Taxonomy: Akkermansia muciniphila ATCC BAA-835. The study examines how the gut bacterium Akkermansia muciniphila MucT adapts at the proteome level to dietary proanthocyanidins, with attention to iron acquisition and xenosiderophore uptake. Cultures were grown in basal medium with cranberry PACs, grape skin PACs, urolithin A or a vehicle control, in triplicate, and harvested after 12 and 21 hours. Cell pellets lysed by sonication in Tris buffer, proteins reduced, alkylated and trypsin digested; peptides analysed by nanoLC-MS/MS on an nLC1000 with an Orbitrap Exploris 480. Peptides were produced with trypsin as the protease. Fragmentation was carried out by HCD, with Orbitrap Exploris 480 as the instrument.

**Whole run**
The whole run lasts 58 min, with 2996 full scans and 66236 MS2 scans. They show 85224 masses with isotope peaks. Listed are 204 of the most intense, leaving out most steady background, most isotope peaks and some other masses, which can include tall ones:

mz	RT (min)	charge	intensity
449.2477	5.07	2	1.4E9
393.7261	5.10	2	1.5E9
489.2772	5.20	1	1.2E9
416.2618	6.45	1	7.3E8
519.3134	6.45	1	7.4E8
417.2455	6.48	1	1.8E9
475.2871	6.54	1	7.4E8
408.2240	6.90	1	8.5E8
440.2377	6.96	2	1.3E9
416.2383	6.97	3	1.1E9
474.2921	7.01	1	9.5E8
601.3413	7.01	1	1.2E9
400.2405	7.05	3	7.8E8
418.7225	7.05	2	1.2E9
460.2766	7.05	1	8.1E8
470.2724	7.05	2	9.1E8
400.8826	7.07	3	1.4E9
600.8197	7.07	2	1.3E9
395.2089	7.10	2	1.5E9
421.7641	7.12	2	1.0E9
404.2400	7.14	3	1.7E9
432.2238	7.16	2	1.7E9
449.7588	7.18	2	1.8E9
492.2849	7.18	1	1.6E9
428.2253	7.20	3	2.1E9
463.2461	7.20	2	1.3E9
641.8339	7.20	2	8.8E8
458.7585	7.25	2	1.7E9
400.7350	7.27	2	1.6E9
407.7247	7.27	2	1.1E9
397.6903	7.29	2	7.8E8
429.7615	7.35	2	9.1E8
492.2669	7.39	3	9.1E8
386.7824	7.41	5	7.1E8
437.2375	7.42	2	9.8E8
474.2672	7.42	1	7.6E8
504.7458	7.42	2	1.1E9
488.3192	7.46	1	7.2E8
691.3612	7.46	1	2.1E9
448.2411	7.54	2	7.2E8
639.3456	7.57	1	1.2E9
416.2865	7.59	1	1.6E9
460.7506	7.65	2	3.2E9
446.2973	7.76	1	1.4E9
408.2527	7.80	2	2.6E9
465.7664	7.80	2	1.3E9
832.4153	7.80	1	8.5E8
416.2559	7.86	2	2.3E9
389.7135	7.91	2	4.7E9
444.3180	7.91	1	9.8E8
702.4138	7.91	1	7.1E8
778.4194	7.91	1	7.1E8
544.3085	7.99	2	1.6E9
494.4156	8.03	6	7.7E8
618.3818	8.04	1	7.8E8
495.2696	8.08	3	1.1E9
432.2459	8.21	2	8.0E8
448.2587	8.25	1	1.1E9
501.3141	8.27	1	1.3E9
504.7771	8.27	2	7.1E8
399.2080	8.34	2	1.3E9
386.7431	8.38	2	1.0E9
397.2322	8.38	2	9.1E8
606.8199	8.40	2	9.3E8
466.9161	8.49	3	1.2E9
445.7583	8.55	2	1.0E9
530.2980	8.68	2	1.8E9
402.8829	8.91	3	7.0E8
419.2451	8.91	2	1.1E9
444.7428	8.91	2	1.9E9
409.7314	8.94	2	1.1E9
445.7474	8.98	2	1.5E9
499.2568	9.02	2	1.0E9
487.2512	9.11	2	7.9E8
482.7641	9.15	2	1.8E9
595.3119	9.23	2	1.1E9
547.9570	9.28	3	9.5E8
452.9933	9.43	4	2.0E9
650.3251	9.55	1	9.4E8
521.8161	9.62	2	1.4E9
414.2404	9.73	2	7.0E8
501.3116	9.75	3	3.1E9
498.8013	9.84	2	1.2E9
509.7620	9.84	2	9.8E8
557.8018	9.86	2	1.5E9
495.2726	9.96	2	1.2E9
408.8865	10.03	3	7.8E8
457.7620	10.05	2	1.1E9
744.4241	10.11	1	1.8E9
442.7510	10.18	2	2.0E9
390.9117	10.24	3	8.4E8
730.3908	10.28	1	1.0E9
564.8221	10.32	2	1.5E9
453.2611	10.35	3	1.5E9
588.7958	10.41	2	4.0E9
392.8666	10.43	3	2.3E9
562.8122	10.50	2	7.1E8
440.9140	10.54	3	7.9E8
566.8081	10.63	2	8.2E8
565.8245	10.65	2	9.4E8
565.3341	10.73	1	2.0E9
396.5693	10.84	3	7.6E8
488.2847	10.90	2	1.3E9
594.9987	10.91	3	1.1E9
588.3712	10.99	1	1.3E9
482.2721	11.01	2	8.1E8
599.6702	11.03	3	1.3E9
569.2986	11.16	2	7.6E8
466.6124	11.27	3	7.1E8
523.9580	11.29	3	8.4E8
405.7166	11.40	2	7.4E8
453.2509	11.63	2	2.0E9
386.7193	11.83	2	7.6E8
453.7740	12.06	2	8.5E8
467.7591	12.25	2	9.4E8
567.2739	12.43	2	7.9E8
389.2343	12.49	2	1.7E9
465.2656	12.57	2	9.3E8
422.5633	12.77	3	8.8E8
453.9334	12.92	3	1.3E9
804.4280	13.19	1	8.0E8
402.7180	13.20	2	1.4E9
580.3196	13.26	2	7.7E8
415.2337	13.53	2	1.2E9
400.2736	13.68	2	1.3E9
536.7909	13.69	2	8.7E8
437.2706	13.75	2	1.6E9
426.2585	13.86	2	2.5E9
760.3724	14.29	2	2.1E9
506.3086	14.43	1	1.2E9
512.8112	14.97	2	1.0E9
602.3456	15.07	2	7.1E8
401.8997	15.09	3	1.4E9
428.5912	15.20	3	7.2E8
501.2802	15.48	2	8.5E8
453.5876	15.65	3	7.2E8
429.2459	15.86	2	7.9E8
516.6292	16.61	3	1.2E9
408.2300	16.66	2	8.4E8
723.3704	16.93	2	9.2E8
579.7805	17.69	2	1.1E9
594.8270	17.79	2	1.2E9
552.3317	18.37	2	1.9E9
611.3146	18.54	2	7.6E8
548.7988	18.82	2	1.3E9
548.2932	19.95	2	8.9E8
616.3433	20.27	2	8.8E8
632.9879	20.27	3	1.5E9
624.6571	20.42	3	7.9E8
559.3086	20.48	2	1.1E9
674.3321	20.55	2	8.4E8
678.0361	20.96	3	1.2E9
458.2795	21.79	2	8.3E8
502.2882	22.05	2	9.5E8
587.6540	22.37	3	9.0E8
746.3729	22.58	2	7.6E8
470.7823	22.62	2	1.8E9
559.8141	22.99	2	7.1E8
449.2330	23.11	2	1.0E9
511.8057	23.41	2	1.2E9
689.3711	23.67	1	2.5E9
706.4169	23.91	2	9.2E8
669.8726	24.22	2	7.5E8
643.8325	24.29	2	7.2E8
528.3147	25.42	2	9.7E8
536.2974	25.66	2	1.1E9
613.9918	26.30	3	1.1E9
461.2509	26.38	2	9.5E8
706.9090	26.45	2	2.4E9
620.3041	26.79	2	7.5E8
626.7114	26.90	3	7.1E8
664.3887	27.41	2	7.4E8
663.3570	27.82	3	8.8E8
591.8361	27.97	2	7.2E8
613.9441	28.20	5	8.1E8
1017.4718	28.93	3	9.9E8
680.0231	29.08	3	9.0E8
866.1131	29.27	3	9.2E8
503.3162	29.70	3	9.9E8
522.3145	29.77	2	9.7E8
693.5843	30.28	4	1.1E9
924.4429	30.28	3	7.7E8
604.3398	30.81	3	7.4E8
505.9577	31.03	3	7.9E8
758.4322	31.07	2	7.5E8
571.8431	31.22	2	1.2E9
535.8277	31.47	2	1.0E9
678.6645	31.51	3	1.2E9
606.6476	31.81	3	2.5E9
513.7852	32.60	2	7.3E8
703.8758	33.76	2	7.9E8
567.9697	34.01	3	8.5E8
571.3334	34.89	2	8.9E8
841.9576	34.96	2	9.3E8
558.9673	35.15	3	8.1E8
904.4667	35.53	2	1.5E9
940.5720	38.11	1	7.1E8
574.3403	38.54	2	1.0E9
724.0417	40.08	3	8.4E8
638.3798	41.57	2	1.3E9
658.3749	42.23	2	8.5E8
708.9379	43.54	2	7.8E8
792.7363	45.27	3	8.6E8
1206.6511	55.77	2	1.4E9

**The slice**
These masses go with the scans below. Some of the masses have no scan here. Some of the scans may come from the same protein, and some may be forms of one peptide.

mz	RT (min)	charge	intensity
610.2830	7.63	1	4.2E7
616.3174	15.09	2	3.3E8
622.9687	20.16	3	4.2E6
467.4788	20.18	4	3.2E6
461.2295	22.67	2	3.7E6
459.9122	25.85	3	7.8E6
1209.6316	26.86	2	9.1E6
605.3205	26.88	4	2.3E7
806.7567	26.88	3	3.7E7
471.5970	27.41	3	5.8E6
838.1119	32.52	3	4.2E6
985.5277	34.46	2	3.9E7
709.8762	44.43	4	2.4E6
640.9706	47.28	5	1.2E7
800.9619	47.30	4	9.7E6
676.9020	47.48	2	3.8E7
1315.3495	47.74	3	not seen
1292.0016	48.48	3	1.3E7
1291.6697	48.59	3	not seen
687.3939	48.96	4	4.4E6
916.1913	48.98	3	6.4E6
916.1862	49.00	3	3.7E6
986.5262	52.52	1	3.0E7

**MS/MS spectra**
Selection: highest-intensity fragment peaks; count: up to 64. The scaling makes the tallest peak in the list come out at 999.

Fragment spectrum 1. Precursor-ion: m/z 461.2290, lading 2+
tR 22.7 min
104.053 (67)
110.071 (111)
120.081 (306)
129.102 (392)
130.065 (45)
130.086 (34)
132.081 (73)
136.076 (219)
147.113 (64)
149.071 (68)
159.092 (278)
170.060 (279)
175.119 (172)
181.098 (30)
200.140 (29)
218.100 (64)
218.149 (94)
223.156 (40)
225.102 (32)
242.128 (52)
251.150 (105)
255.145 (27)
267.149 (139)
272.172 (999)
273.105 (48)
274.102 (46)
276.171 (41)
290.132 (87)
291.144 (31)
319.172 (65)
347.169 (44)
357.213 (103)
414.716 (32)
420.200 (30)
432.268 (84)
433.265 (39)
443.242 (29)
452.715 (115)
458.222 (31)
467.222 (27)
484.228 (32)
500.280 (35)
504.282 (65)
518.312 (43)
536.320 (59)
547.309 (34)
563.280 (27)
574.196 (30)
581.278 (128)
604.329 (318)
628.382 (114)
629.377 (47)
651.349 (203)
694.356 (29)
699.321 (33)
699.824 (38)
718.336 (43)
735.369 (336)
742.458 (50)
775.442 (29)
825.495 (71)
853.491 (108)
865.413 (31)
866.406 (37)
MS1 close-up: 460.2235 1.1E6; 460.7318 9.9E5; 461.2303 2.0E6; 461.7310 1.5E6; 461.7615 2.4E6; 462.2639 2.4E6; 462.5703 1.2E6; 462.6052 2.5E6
Marked peaks: 147.113 = y1, 218.149 = y2, 547.309 = y5, 604.329 = y6, 735.369 = y7, 129.102 = y1-H2O, 130.086 = y1-NH3, 200.140 = y2-H2O, 718.336 = y7-NH3, 290.132 = a2, 452.715 = precursor-NH3++, 274.102 = int GDT, 104.053 = immonium M, 159.092 = immonium W
Proposed peptides:
1. WMGDTLAK - near certain
Source protein: Zinc metalloprotease (Amuc_1558, B2ULJ2)
Apparently also in the isolation window: FFKLDPR/2 at m/z 461.76, with 175.119 = y1, 272.172 = y2, 500.280 = y4, 536.320 = b4, 651.349 = b5, 775.442 = y6

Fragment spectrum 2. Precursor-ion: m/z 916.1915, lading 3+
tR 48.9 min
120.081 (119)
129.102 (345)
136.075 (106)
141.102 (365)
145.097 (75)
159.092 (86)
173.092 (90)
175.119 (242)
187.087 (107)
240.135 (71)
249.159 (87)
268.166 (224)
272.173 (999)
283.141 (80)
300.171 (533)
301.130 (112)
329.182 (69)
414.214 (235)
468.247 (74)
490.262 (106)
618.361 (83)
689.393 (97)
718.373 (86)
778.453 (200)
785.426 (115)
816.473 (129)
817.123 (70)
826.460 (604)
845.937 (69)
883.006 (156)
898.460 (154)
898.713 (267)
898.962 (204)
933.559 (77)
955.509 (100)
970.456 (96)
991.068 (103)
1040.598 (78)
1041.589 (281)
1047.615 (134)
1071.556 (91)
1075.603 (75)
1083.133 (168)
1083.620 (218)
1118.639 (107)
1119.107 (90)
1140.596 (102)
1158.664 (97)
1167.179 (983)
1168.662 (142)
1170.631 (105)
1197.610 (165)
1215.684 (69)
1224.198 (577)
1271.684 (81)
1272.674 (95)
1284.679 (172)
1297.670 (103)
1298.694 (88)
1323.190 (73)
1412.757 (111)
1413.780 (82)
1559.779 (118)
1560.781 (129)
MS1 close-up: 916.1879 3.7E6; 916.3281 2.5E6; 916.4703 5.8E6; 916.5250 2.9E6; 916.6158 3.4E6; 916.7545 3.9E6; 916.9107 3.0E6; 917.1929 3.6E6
Marked peaks: 175.119 = y1, 490.262 = y4, 718.373 = y6, 1041.589 = y9, 1170.631 = y10, 1284.679 = y11, 1412.757 = y12, 933.559 = y16++, 991.068 = y17++, 1047.615 = y18++, 1083.133 = y19++, 1118.639 = y20++, 1167.179 = y21++, 778.453 = y21+++, 1224.198 = y22++, 816.473 = y22+++, 300.171 = b2, 414.214 = b3, 1158.664 = y21-NH3++, 1215.684 = y22-NH3++, 1075.603 = b10-H2O, 272.173 = a2, 240.135 = int PAA, 283.141 = int NPA, 301.130 = int WN, 468.247 = int PAALD, 159.092 = immonium W
Proposed peptides:
1. LWNPAALDVLLKKNEPLLLDVTDR - near certain
Source protein: Zinc metalloprotease (Amuc_1558, B2ULJ2)

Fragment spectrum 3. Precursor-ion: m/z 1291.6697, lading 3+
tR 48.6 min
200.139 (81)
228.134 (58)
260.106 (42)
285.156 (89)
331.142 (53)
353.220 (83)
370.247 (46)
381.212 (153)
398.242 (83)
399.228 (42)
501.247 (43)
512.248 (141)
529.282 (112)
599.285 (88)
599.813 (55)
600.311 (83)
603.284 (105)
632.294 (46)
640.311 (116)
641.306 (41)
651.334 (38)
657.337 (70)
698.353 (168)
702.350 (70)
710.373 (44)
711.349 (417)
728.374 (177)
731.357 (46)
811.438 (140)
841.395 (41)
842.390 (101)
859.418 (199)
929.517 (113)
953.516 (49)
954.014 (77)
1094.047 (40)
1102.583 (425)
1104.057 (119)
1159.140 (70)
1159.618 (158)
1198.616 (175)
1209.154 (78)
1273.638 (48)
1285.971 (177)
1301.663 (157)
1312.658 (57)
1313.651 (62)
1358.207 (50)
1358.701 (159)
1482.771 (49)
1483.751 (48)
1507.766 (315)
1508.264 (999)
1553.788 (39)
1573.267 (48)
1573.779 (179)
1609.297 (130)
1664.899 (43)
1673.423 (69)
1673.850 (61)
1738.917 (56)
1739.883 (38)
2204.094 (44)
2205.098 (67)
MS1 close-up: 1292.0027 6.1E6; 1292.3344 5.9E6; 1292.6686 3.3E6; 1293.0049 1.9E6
Marked peaks: 603.284 = y6, 702.350 = y7, 929.517 = y9, 1198.616 = y12, 599.813 = y12++, 1312.658 = y13, 1482.771 = y15, 1553.788 = y16, 953.516 = y20++, 1102.583 = y23++, 1301.663 = y27++, 1358.207 = y28++, 1507.766 = y31++, 228.134 = b2, 285.156 = b3, 398.242 = b4, 529.282 = b5, 657.337 = b6, 728.374 = b7, 859.418 = b8, 1094.047 = y23-NH3++, 381.212 = b4-NH3, 512.248 = b5-NH3, 640.311 = b6-NH3, 710.373 = b7-H2O, 711.349 = b7-NH3, 841.395 = b8-H2O, 842.390 = b8-NH3, 200.139 = a2, 370.247 = a4, 1285.971 = precursor-NH3+++, 260.106 = int MQ, 331.142 = int MQA, 353.220 = int PAAL, 599.285 = int PCVIGE, 954.014 = y20++ isotope, 1313.651 = y13 isotope, 1508.264 = y31++ isotope
Proposed peptides:
1. QVGLMQAMPCVIGEVIPNSPAALAGLNPGDKVVGANGER - very likely
Source protein: Zinc metalloprotease (Amuc_1558, B2ULJ2)

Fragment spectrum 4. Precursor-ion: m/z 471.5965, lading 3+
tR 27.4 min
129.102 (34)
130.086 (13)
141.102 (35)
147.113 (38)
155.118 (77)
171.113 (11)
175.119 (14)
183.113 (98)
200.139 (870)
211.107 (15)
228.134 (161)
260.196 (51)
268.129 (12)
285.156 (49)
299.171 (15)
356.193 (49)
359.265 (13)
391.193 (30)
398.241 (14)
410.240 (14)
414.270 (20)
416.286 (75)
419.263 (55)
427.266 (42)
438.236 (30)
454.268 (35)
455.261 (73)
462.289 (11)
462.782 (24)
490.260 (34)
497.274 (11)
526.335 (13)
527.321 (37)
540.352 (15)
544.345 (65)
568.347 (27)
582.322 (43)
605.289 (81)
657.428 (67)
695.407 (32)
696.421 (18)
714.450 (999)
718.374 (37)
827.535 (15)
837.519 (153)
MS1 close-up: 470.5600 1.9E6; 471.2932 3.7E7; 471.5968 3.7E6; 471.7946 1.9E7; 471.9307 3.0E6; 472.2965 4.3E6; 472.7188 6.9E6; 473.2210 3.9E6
Against scan 2, the neutral mass is about 1333.79 Da lighter. The peaks in common include scan 2's y1, y4 and y6.
Marked peaks: 175.119 = y1, 391.193 = y3, 490.260 = y4, 605.289 = y5, 718.374 = y6, 582.322 = b5, 695.407 = b6
Proposed peptides:
1. KNEPLLLDVTDR - very likely
Source protein: Zinc metalloprotease (Amuc_1558, B2ULJ2)
Apparently also in the isolation window: NIGLQGVLK/2 at m/z 471.29, with 147.113 = y1, 228.134 = b2, 260.196 = y2, 285.156 = b3, 359.265 = y3, 398.241 = b4, 416.286 = y4, 544.345 = y5, 657.428 = y6, 714.450 = y7, 827.535 = y8

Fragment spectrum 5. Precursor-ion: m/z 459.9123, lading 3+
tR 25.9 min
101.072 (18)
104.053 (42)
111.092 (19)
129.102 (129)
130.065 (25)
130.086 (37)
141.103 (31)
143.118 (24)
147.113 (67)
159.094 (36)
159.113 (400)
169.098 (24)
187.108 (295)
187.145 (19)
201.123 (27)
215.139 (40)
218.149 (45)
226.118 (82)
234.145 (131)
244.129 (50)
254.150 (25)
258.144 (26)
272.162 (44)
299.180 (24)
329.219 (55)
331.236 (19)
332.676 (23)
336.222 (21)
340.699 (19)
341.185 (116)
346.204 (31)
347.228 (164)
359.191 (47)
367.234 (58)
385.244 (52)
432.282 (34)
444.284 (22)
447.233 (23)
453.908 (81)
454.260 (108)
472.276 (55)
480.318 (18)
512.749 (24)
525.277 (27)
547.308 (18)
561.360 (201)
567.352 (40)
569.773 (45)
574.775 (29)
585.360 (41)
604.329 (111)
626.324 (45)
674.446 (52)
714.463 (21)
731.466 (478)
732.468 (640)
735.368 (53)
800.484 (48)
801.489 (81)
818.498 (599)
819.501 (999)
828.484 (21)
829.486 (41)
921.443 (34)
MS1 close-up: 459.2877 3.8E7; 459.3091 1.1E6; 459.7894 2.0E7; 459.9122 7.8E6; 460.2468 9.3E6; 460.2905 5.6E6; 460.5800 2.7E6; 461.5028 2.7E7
Compared with scan 1, this peptide measures about 456.27 Da heavier. The peaks in common include that scan's y1, y2, y5, y6 and y7.
Marked peaks: 147.113 = y1, 218.149 = y2, 331.236 = y3, 432.282 = y4, 547.308 = y5, 604.329 = y6, 735.368 = y7, 921.443 = y8, 525.277 = y9++, 129.102 = y1-H2O, 130.086 = y1-NH3, 201.123 = y2-NH3, 626.324 = b5-NH3, 101.072 = a1, 453.908 = precursor-H2O+++, 104.053 = immonium M, 159.094 = immonium W
Proposed peptides:
1. QSLKWMGDTLAK - very likely
Source protein: Zinc metalloprotease (Amuc_1558, B2ULJ2)
Apparently also in the isolation window: VSGLTILSK/2 at m/z 459.29, with 187.108 = b2, 234.145 = y2, 244.129 = b3, 347.228 = y3, 561.360 = y5, 674.446 = y6, 731.466 = y7, 818.498 = y8

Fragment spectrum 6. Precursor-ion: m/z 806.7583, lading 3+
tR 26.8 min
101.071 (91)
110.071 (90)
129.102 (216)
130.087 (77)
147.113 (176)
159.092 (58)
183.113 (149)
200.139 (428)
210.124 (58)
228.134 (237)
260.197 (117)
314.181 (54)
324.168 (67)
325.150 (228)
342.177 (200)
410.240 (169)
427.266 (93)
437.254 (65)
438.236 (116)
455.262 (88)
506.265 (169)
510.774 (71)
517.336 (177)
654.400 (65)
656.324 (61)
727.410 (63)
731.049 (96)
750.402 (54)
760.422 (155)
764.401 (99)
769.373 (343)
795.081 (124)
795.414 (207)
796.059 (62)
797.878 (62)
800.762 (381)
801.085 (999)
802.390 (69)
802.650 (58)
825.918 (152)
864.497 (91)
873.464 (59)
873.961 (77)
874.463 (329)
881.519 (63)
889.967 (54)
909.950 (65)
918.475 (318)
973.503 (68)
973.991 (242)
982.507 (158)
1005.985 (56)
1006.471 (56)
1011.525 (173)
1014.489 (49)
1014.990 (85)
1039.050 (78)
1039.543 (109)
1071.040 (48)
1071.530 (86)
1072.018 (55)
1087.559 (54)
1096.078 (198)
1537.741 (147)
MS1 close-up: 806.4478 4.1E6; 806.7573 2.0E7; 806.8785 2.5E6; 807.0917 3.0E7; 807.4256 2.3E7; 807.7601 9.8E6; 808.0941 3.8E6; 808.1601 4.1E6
Marked peaks: 147.113 = y1, 260.197 = y2, 517.336 = y5, 760.422 = y8, 874.463 = y9, 1011.525 = y10, 506.265 = y10++, 656.324 = y12++, 1537.741 = y14, 769.373 = y14++, 825.918 = y15++, 889.967 = y16++, 918.475 = y17++, 982.507 = y18++, 1039.050 = y19++, 1096.078 = y20++, 731.049 = y20+++, 228.134 = b2, 342.177 = b3, 455.262 = b4, 881.519 = b8, 129.102 = y1-H2O, 130.087 = y1-NH3, 973.503 = y18-H2O++, 973.991 = y18-NH3++, 1087.559 = y20-NH3++, 210.124 = b2-H2O, 324.168 = b3-H2O, 325.150 = b3-NH3, 437.254 = b4-H2O, 438.236 = b4-NH3, 864.497 = b8-NH3, 1014.489 = b19-H2O++, 1014.990 = b19-NH3++, 1071.040 = b20-H2O++, 1071.530 = b20-NH3++, 101.071 = a1, 200.139 = a2, 314.181 = a3, 427.266 = a4, 800.762 = precursor-H2O+++, 801.085 = precursor-NH3+++, 110.071 = immonium H, 159.092 = immonium W, 1039.543 = y19++ isotope
Proposed peptides:
1. QVNIQGKLPENWHNGADGSLLK - near certain
Source protein: Zinc metalloprotease (Amuc_1558, B2ULJ2)

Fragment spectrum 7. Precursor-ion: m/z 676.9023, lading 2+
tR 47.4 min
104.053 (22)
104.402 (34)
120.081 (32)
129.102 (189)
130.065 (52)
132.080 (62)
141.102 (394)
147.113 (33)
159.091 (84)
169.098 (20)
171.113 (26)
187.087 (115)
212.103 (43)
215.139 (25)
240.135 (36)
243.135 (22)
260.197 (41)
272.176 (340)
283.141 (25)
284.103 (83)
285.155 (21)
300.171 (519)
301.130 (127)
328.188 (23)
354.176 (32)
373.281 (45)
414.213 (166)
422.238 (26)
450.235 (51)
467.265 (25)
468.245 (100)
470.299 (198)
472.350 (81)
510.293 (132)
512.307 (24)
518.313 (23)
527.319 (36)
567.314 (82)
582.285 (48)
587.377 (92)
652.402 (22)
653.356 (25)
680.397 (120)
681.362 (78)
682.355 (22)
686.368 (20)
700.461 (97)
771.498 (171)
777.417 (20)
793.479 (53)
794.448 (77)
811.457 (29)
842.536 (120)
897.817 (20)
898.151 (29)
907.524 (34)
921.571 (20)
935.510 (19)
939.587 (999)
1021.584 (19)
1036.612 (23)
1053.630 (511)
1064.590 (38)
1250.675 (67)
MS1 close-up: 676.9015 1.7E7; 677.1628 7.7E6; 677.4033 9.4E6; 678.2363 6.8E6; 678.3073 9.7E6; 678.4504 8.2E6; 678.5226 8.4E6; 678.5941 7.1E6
Compared with scan 2, this peptide measures about 1393.76 Da lighter. Shared peaks include that scan's b2 and b3. Shifted by that mass, divided by the ion's charge: that scan's y21++ to 470.299 (y9++ here), y22++ to 527.319 (y10++ here).
Marked peaks: 147.113 = y1, 260.197 = y2, 373.281 = y3, 472.350 = y4, 587.377 = y5, 700.461 = y6, 771.498 = y7, 842.536 = y8, 939.587 = y9, 470.299 = y9++, 1053.630 = y10, 527.319 = y10++, 300.171 = b2, 414.213 = b3, 129.102 = y1-H2O, 921.571 = y9-H2O, 1036.612 = y10-NH3, 518.313 = y10-H2O++, 272.176 = a2, 141.102 = int PA-CO, 169.098 = int PA, 212.103 = int NP, 240.135 = int PAA, 283.141 = int NPA, 301.130 = int WN, 328.188 = int LDV, 354.176 = int NPAA, 468.245 = int PAALD, 567.314 = int PAALDV, 159.091 = immonium W
Proposed peptides:
1. LWNPAALDVLLK - near certain
Source protein: Zinc metalloprotease (Amuc_1558, B2ULJ2)

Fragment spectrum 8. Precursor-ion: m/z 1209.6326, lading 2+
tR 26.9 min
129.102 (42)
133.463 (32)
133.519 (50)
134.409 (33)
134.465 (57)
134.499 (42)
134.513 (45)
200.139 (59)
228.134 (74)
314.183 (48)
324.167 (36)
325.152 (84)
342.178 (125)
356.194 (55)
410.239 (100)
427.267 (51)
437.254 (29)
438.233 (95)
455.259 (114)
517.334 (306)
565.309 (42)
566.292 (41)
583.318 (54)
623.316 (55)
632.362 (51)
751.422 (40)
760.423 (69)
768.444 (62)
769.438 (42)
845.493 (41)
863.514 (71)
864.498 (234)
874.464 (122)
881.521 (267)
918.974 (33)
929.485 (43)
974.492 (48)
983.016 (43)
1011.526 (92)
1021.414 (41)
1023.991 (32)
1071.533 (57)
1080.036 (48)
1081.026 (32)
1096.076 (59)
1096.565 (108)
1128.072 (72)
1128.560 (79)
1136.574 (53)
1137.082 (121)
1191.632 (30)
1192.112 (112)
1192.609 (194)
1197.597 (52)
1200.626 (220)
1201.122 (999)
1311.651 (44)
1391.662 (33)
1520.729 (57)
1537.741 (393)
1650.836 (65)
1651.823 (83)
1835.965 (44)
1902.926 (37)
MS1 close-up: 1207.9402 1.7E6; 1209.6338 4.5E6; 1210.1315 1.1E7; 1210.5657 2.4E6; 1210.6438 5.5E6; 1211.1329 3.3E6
Same neutral mass as scan 6, at another charge and at about the same time. Shared peaks include scan 6's b4, b8, y5, y8, y9, y10, y14 and y20++.
Marked peaks: 517.334 = y5, 632.362 = y6, 760.423 = y8, 874.464 = y9, 1011.526 = y10, 1197.597 = y11, 1311.651 = y12, 1537.741 = y14, 1650.836 = y15, 1835.965 = y17, 1096.076 = y20++, 228.134 = b2, 342.178 = b3, 455.259 = b4, 583.318 = b5, 768.444 = b7, 881.521 = b8, 1080.036 = b20++, 1136.574 = b21++, 129.102 = y1-H2O, 1520.729 = y14-NH3, 1137.082 = y21-NH3++, 324.167 = b3-H2O, 325.152 = b3-NH3, 437.254 = b4-H2O, 438.233 = b4-NH3, 565.309 = b5-H2O, 566.292 = b5-NH3, 623.316 = b6-NH3, 751.422 = b7-NH3, 863.514 = b8-H2O, 864.498 = b8-NH3, 1071.533 = b20-NH3++, 1128.072 = b21-NH3++, 200.139 = a2, 314.183 = a3, 427.267 = a4, 1200.626 = precursor-H2O++, 1201.122 = precursor-NH3++, 356.194 = int NIQ
Proposed peptides:
1. QVNIQGKLPENWHNGADGSLLK - near certain
Source protein: Zinc metalloprotease (Amuc_1558, B2ULJ2)

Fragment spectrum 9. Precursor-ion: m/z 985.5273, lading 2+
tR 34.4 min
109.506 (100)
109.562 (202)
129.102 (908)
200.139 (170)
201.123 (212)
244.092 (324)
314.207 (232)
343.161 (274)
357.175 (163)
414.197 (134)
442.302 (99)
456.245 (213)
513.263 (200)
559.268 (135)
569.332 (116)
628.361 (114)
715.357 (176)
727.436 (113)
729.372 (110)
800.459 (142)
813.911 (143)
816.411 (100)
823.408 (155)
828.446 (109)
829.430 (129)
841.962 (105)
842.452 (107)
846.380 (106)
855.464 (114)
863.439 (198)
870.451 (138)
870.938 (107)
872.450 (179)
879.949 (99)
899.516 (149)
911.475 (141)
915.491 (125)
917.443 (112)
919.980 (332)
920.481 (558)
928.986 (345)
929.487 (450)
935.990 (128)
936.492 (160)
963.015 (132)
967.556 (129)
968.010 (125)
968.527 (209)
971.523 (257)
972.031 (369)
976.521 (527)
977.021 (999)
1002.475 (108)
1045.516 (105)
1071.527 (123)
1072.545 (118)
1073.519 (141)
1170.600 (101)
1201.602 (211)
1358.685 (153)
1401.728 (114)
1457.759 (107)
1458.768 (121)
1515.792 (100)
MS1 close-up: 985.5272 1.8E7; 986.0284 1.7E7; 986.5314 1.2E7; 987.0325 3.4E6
Marked peaks: 1358.685 = b12, 129.102 = y1-H2O, 870.451 = b7-NH3, 976.521 = precursor-H2O++, 977.021 = precursor-NH3++
Proposed peptides:
1. FLKFYSTAAELSHASLGK - toss-up
2. PGTSLPGIFEPSRPEKEK as its M+1 isotope - long shot
The fragments do not clearly separate these candidates.
Source protein: Protein kinase domain protein (AMLFYP55_02292, A0A6N2SWZ0), if the peptide is right

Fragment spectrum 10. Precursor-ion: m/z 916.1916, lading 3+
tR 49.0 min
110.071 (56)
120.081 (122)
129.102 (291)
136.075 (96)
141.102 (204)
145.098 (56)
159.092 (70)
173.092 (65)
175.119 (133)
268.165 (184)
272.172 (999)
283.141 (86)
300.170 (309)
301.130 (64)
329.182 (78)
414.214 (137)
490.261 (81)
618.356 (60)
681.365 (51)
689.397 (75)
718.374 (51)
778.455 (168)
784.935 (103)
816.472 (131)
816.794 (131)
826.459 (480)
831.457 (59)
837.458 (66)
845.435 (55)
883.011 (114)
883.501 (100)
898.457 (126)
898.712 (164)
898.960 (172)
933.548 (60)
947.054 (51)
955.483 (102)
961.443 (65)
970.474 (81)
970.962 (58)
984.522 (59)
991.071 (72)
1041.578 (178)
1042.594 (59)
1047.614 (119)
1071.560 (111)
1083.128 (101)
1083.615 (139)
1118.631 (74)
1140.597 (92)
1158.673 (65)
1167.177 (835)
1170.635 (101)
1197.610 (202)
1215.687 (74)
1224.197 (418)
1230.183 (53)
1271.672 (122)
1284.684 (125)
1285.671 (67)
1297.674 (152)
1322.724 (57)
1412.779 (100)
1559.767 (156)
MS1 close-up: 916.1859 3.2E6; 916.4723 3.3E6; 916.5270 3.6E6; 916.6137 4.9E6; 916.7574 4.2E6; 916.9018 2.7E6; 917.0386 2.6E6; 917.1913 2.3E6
The same precursor as scan 2 and at about the same time. The peaks in common include that scan's y16++, y17++, y18++, y19++, y21++, y21+++, y22++ and y22+++.
Marked peaks: 175.119 = y1, 490.261 = y4, 718.374 = y6, 831.457 = y7, 1170.635 = y10, 1284.684 = y11, 1412.779 = y12, 933.548 = y16++, 991.071 = y17++, 1047.614 = y18++, 1083.128 = y19++, 1167.177 = y21++, 778.455 = y21+++, 1224.197 = y22++, 816.472 = y22+++, 300.170 = b2, 414.214 = b3, 1158.673 = y21-NH3++, 1215.687 = y22-NH3++, 272.172 = a2, 283.141 = int NPA, 301.130 = int WN, 159.092 = immonium W
Proposed peptides:
1. LWNPAALDVLLKKNEPLLLDVTDR - near certain
Source protein: Zinc metalloprotease (Amuc_1558, B2ULJ2)
Apparently also in the isolation window: FDPTVTVSFHLTVDPR/2 at m/z 915.97, with 837.458 = y7, 984.522 = y8, 1071.560 = y9, 1271.672 = y11, 1559.767 = b14

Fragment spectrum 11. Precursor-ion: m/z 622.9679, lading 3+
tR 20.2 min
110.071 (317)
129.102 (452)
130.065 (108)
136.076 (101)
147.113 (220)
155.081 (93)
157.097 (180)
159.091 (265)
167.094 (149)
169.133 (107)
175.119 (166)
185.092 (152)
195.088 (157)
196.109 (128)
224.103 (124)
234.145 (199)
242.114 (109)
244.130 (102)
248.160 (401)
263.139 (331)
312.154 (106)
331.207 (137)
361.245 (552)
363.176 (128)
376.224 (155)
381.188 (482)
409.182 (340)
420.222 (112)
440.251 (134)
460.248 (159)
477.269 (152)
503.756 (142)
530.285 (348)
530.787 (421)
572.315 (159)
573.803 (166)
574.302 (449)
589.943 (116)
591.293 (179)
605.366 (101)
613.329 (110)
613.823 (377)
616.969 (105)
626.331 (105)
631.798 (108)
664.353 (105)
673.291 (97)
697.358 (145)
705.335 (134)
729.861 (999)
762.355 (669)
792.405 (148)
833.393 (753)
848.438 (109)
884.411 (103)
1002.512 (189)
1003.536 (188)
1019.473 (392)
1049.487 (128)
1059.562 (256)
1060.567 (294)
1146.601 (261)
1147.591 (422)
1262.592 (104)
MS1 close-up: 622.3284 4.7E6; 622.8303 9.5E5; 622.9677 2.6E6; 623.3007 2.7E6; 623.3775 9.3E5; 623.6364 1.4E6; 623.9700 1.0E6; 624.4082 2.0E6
Marked peaks: 175.119 = y1, 331.207 = y3, 460.248 = y4, 591.293 = y5, 705.335 = y6, 762.355 = y7, 833.393 = y8, 1019.473 = y9, 1262.592 = y11, 631.798 = y11++, 729.861 = y13++, 884.411 = y16++, 589.943 = y16+++, 409.182 = b4, 244.130 = a3, 381.188 = a4, 616.969 = precursor-H2O+++, 312.154 = int PVD, 440.251 = int PVDK, 626.331 = int PVDKW, 110.071 = immonium H, 159.091 = immonium W
Proposed peptides:
1. VDGHPVDKWAGNMEGVR - near certain
Source protein: Zinc metalloprotease (Amuc_1558, B2ULJ2)

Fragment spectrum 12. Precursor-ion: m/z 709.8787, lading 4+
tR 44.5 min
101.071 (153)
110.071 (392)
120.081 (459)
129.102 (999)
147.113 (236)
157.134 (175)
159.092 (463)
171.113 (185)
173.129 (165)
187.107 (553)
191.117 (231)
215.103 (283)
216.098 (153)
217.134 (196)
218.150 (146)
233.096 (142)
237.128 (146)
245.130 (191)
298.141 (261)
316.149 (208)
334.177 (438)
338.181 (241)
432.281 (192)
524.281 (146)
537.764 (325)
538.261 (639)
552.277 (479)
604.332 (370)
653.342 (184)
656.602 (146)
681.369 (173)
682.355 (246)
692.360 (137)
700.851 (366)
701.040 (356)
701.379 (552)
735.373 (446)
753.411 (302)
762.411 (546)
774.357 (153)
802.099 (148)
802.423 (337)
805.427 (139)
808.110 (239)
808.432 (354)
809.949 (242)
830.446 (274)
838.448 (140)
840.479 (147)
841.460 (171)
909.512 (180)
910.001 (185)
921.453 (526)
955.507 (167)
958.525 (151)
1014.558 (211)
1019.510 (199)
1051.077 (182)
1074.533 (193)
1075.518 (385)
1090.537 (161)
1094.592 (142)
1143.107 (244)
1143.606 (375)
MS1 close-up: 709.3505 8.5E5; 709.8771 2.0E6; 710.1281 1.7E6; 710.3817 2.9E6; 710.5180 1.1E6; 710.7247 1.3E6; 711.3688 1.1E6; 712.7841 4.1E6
Against scan 5, the neutral mass is about 1458.77 Da heavier. Shared peaks include that scan's y1, y2, y4, y6, y7 and y8.
Marked peaks: 147.113 = y1, 218.150 = y2, 432.281 = y4, 604.332 = y6, 735.373 = y7, 921.453 = y8, 753.411 = y13++, 809.949 = y14++, 909.512 = y16++, 1051.077 = y18++, 701.040 = y18+++, 1094.592 = y19++, 1143.107 = y20++, 762.411 = y20+++, 808.110 = y21+++, 215.103 = b2, 316.149 = b3, 552.277 = b5, 1019.510 = b9, 1090.537 = b10, 958.525 = b17++, 701.379 = b18+++, 129.102 = y1-H2O, 298.141 = b3-H2O, 187.107 = a2, 524.281 = a5, 216.098 = int QS, 338.181 = int TVH, 101.071 = immonium Q, 110.071 = immonium H, 159.092 = immonium W, 1143.606 = y20++ isotope
Proposed peptides:
1. DVTVHPSPWAQIKQSLKWMGDTLAK - near certain
Source protein: Zinc metalloprotease (Amuc_1558, B2ULJ2)

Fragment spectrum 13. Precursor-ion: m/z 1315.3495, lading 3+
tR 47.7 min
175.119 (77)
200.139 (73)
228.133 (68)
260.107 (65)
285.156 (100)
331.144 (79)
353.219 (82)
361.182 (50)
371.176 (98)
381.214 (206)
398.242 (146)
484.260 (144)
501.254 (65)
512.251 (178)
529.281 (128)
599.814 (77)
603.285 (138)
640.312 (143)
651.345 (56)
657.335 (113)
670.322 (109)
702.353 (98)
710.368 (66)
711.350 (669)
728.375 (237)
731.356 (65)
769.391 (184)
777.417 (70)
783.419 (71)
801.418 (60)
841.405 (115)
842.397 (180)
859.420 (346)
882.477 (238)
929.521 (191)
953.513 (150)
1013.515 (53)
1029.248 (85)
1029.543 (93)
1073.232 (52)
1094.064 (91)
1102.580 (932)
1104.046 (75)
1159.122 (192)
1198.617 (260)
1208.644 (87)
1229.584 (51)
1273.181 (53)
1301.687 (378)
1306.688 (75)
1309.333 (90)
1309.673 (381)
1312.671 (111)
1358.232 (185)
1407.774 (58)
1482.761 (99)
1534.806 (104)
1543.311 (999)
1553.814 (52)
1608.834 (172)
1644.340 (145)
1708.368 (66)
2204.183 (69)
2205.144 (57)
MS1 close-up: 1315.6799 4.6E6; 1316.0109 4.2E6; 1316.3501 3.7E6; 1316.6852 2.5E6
Relative to scan 3, the neutral mass is about 71.04 Da heavier. Shared peaks include scan 3's y12++, y13, y15, y16, y20++, y23++, y27++ and y28++. Moved by the same mass, divided by the ion's charge: that scan's y31++ to 1543.311.
Marked peaks: 175.119 = y1, 361.182 = y3, 603.285 = y6, 702.353 = y7, 801.418 = y8, 929.521 = y9, 1198.617 = y12, 599.814 = y12++, 1312.671 = y13, 1482.761 = y15, 1553.814 = y16, 777.417 = y16++, 953.513 = y20++, 2204.183 = y23, 1102.580 = y23++, 1159.122 = y24++, 1208.644 = y25++, 1273.181 = y26++, 1301.687 = y27++, 1358.232 = y28++, 1407.774 = y29++, 1543.311 = y31++, 1608.834 = y32++, 1644.340 = y33++, 1708.368 = y34++, 228.133 = b2, 285.156 = b3, 398.242 = b4, 529.281 = b5, 657.335 = b6, 728.375 = b7, 859.420 = b8, 1229.584 = b11, 783.419 = y8-H2O, 1094.064 = y23-NH3++, 1534.806 = y31-NH3++, 381.214 = b4-NH3, 512.251 = b5-NH3, 640.312 = b6-NH3, 710.368 = b7-H2O, 711.350 = b7-NH3, 841.405 = b8-H2O, 842.397 = b8-NH3, 200.139 = a2, 1309.333 = precursor-H2O+++, 1309.673 = precursor-NH3+++, 260.107 = int MQ, 331.144 = int MQA, 353.219 = int PAAL, 371.176 = int PC[Propionamide]V, 484.260 = int PC[Propionamide]VI, 670.322 = int PC[Propionamide]VIGE
Proposed peptides:
1. QVGLMQAMPC[Propionamide]VIGEVIPNSPAALAGLNPGDKVVGANGER - likely
Source protein: Zinc metalloprotease (Amuc_1558, B2ULJ2), if the peptide is right

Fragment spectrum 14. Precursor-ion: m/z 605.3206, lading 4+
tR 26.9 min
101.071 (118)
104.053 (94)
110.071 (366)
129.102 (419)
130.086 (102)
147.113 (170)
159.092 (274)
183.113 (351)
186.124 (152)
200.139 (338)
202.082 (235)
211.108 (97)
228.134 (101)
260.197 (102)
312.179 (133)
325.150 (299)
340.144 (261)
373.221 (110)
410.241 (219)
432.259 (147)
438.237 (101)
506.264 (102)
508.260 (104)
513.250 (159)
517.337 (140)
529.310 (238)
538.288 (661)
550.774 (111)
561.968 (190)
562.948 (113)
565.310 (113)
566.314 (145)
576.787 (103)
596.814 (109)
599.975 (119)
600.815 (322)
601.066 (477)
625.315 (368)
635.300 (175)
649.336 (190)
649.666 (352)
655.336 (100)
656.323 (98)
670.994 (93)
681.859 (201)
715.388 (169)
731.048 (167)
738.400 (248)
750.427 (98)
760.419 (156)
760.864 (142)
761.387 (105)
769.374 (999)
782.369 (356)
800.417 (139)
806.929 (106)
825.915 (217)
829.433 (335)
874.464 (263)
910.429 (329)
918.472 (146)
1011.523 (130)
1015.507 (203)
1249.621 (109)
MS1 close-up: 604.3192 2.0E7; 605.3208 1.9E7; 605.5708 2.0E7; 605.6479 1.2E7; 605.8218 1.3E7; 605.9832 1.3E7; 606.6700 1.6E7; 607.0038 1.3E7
The same neutral mass as scan 6, at another charge and at about the same time. Recurring here: that scan's y9, y10, y10++, y12++, y14++, y15++, y17++ and y20+++.
Marked peaks: 147.113 = y1, 260.197 = y2, 517.337 = y5, 760.419 = y8, 874.464 = y9, 1011.523 = y10, 506.264 = y10++, 656.323 = y12++, 769.374 = y14++, 513.250 = y14+++, 825.915 = y15++, 918.472 = y17++, 655.336 = y18+++, 731.048 = y20+++, 228.134 = b2, 129.102 = y1-H2O, 130.086 = y1-NH3, 760.864 = y14-NH3++, 211.108 = b2-NH3, 325.150 = b3-NH3, 438.237 = b4-NH3, 565.310 = b5-H2O, 750.427 = b7-H2O, 432.259 = b8-H2O++, 101.071 = a1, 200.139 = a2, 600.815 = precursor-H2O++++, 601.066 = precursor-NH3++++, 186.124 = int GK, 110.071 = immonium H, 159.092 = immonium W
Proposed peptides:
1. QVNIQGKLPENWHNGADGSLLK - near certain
Source protein: Zinc metalloprotease (Amuc_1558, B2ULJ2)
Apparently also in the isolation window: SNVQFMMPTR/2 at m/z 605.79, with 202.082 = b2, 373.221 = y3, 635.300 = y5, 782.369 = y6, 910.429 = y7

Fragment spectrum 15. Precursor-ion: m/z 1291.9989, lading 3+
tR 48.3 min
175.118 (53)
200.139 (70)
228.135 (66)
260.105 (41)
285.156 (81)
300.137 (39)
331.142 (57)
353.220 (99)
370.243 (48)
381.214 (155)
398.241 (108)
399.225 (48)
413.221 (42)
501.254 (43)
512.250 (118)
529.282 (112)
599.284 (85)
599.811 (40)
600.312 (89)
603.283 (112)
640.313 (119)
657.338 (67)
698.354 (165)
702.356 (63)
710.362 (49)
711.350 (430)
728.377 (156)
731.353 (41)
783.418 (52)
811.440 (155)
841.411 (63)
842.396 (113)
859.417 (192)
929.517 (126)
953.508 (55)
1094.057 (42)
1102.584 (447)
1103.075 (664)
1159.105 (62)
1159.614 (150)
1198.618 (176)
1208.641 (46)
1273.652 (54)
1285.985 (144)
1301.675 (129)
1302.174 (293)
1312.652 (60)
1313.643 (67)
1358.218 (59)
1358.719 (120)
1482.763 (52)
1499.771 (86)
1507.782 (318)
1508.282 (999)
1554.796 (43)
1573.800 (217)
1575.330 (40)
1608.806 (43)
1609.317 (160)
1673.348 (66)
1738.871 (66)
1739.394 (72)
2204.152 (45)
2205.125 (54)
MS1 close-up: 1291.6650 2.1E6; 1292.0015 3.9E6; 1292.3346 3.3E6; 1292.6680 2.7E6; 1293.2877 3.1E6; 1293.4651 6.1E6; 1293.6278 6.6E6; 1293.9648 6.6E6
Compared with scan 3, the neutral mass is about 0.99 Da heavier. Shared peaks include that scan's y6, y7, y9, y12, y12++, y13, y15 and y20++. Moved by the same mass, divided by the ion's charge: scan 3's y23++ to 1103.075, y27++ to 1302.174, y28++ to 1358.719, y31++ to 1508.282.
Marked peaks: 175.118 = y1, 603.283 = y6, 702.356 = y7, 929.517 = y9, 1198.618 = y12, 599.811 = y12++, 1312.652 = y13, 1482.763 = y15, 953.508 = y20++, 2205.125 = y23, 1103.075 = y23++, 1159.614 = y24++, 1273.652 = y26++, 1302.174 = y27++, 1358.719 = y28++, 1508.282 = y31++, 1573.800 = y32++, 1609.317 = y33++, 1673.348 = y34++, 1738.871 = y35++, 228.135 = b2, 285.156 = b3, 398.241 = b4, 529.282 = b5, 657.338 = b6, 728.377 = b7, 859.417 = b8, 783.418 = y8-H2O, 1094.057 = y23-H2O++, 1499.771 = y31-NH3++, 381.214 = b4-NH3, 512.250 = b5-NH3, 640.313 = b6-NH3, 710.362 = b7-H2O, 711.350 = b7-NH3, 841.411 = b8-H2O, 842.396 = b8-NH3, 200.139 = a2, 370.243 = a4, 1285.985 = precursor-H2O+++, 260.105 = int MQ, 300.137 = int AMP, 331.142 = int MQA, 353.220 = int PAAL, 399.225 = int VIGE, 413.221 = int PCVI, 599.284 = int PCVIGE
Proposed peptides:
1. QVGLMQAMPCVIGEVIPN[Deamidated]SPAALAGLNPGDKVVGANGER - likely
2. QVGLMQAMPCVIGEVIPNSPAALAGLN[Deamidated]PGDKVVGANGER - long shot
The peaks do not settle the modification site.
Source protein: Zinc metalloprotease (Amuc_1558, B2ULJ2)

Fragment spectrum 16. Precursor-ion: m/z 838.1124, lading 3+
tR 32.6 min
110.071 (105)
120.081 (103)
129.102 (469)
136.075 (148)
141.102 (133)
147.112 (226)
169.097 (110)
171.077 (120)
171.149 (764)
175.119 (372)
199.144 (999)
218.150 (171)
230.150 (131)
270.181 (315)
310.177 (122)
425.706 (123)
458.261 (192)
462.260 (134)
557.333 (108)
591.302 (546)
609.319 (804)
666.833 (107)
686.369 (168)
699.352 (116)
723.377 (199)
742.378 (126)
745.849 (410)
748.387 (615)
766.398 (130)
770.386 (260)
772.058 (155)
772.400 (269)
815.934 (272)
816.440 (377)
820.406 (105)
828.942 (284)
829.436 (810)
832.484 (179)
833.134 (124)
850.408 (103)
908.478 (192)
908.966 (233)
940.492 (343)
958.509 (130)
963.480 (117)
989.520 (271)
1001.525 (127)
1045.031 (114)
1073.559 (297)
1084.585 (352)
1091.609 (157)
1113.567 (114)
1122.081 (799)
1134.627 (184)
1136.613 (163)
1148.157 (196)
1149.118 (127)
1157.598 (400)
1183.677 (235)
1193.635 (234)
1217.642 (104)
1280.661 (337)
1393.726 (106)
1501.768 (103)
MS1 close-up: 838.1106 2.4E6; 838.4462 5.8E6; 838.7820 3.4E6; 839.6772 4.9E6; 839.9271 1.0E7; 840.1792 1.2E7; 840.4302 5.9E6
Marked peaks: 147.112 = y1, 310.177 = y2, 699.352 = y5, 770.386 = y6, 940.492 = y8, 1136.613 = y10, 1193.635 = y11, 1280.661 = y12, 908.478 = y17++, 1001.525 = y19++, 1045.031 = y20++, 1073.559 = y21++, 1122.081 = y22++, 748.387 = y22+++, 1157.598 = y23++, 199.144 = b2, 270.181 = b3, 129.102 = y1-H2O, 1113.567 = y22-NH3++, 171.149 = a2, 110.071 = immonium H, 120.081 = immonium F, 136.075 = immonium Y
Proposed peptides:
1. VVAPGSSVGVEHLSGPVGIANQFYK - near certain
Source protein: Zinc metalloprotease (Amuc_1558, B2ULJ2)

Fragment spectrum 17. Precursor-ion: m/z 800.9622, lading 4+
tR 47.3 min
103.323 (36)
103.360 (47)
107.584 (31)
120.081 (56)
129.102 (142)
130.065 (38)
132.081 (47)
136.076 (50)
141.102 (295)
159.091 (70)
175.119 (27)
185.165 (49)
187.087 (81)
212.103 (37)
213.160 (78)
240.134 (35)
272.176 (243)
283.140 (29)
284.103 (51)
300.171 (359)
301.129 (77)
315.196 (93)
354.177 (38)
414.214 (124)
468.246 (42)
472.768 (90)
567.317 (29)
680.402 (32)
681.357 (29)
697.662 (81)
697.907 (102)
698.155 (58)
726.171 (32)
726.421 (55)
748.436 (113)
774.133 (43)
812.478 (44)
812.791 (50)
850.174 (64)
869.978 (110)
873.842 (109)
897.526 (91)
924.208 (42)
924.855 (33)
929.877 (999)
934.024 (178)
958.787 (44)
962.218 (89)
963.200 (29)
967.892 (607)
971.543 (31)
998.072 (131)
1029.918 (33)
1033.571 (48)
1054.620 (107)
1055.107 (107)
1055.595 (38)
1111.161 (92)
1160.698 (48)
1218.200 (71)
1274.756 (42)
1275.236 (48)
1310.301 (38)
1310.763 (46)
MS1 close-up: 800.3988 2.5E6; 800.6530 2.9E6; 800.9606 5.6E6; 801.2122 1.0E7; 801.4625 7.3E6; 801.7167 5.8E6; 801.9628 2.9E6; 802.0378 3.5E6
Relative to scan 10, this peptide measures about 454.27 Da heavier. The peaks in common include scan 10's b2, b3 and y1. Shifted by that mass, divided by the ion's charge: scan 10's y16++ to 1160.698 (y21++ here), y17++ to 1218.200 (y22++ here), y18++ to 1274.756 (y23++ here), y21+++ to 929.877 (y26+++ here), y22+++ to 967.892 (y27+++ here).
Marked peaks: 175.119 = y1, 315.196 = y6++, 472.768 = y9++, 748.436 = y14++, 869.978 = y16++, 934.024 = y17++, 998.072 = y18++, 1054.620 = y19++, 1111.161 = y20++, 1160.698 = y21++, 774.133 = y21+++, 1218.200 = y22++, 812.478 = y22+++, 1274.756 = y23++, 850.174 = y23+++, 873.842 = y24+++, 897.526 = y25+++, 929.877 = y26+++, 697.662 = y26++++, 967.892 = y27+++, 726.171 = y27++++, 1029.918 = y28+++, 300.171 = b2, 414.214 = b3, 272.176 = a2, 185.165 = int VL-CO, 212.103 = int NP, 213.160 = int VL, 240.134 = int PAA, 283.140 = int NPA, 301.129 = int WN, 354.177 = int NPAA, 468.246 = int PAALD, 567.317 = int PAALDV, 159.091 = immonium W, 697.907 = y26++++ isotope, 698.155 = y26++++ 2nd isotope, 726.421 = y27++++ isotope
Proposed peptides:
1. LWNPAALDVLLKKNEPLLLDVTDRAGVAR - near certain
Source protein: Zinc metalloprotease (Amuc_1558, B2ULJ2)

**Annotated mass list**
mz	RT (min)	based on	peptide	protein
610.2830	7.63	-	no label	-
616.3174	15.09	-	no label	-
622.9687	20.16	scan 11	VDGHPVDKWAGNMEGVR	Zinc metalloprotease (B2ULJ2)
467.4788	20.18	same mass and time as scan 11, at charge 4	VDGHPVDKWAGNMEGVR	Zinc metalloprotease (B2ULJ2)
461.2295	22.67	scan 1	WMGDTLAK	Zinc metalloprotease (B2ULJ2)
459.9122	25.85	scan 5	QSLKWMGDTLAK	Zinc metalloprotease (B2ULJ2)
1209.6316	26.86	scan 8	QVNIQGKLPENWHNGADGSLLK	Zinc metalloprotease (B2ULJ2)
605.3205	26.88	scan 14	QVNIQGKLPENWHNGADGSLLK	Zinc metalloprotease (B2ULJ2)
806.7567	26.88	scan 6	QVNIQGKLPENWHNGADGSLLK	Zinc metalloprotease (B2ULJ2)
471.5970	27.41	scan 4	KNEPLLLDVTDR	Zinc metalloprotease (B2ULJ2)
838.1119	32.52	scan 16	VVAPGSSVGVEHLSGPVGIANQFYK	Zinc metalloprotease (B2ULJ2)
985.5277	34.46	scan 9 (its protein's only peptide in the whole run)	FLKFYSTAAELSHASLGK (uncertain)	Protein kinase domain protein (A0A6N2SWZ0), if the peptide is right (rests on one peptide)
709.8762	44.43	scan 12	DVTVHPSPWAQIKQSLKWMGDTLAK	Zinc metalloprotease (B2ULJ2)
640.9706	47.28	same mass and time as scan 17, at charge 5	LWNPAALDVLLKKNEPLLLDVTDRAGVAR	Zinc metalloprotease (B2ULJ2)
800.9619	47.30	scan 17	LWNPAALDVLLKKNEPLLLDVTDRAGVAR	Zinc metalloprotease (B2ULJ2)
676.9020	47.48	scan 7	LWNPAALDVLLK	Zinc metalloprotease (B2ULJ2)
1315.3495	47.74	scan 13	QVGLMQAMPC[Propionamide]VIGEVIPNSPAALAGLNPGDKVVGANGER (uncertain)	Zinc metalloprotease (B2ULJ2), if the peptide is right
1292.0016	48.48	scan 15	QVGLMQAMPCVIGEVIPN[Deamidated]SPAALAGLNPGDKVVGANGER (site uncertain)	Zinc metalloprotease (B2ULJ2)
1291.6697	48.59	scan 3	QVGLMQAMPCVIGEVIPNSPAALAGLNPGDKVVGANGER	Zinc metalloprotease (B2ULJ2)
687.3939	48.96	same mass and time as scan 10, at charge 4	LWNPAALDVLLKKNEPLLLDVTDR	Zinc metalloprotease (B2ULJ2)
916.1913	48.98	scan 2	LWNPAALDVLLKKNEPLLLDVTDR	Zinc metalloprotease (B2ULJ2)
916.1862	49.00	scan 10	LWNPAALDVLLKKNEPLLLDVTDR	Zinc metalloprotease (B2ULJ2)
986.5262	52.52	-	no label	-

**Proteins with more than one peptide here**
- Scans 1, 2, 3, 4, 5, 6, 7, 8, 10, 11, 12, 14, 15, 16 and 17: 11 peptides of Zinc metalloprotease (Amuc_1558, B2ULJ2). These scans cover residues 164-180, 225-314 and 332-381 of its 481 residues. Scan 13 may belong here too.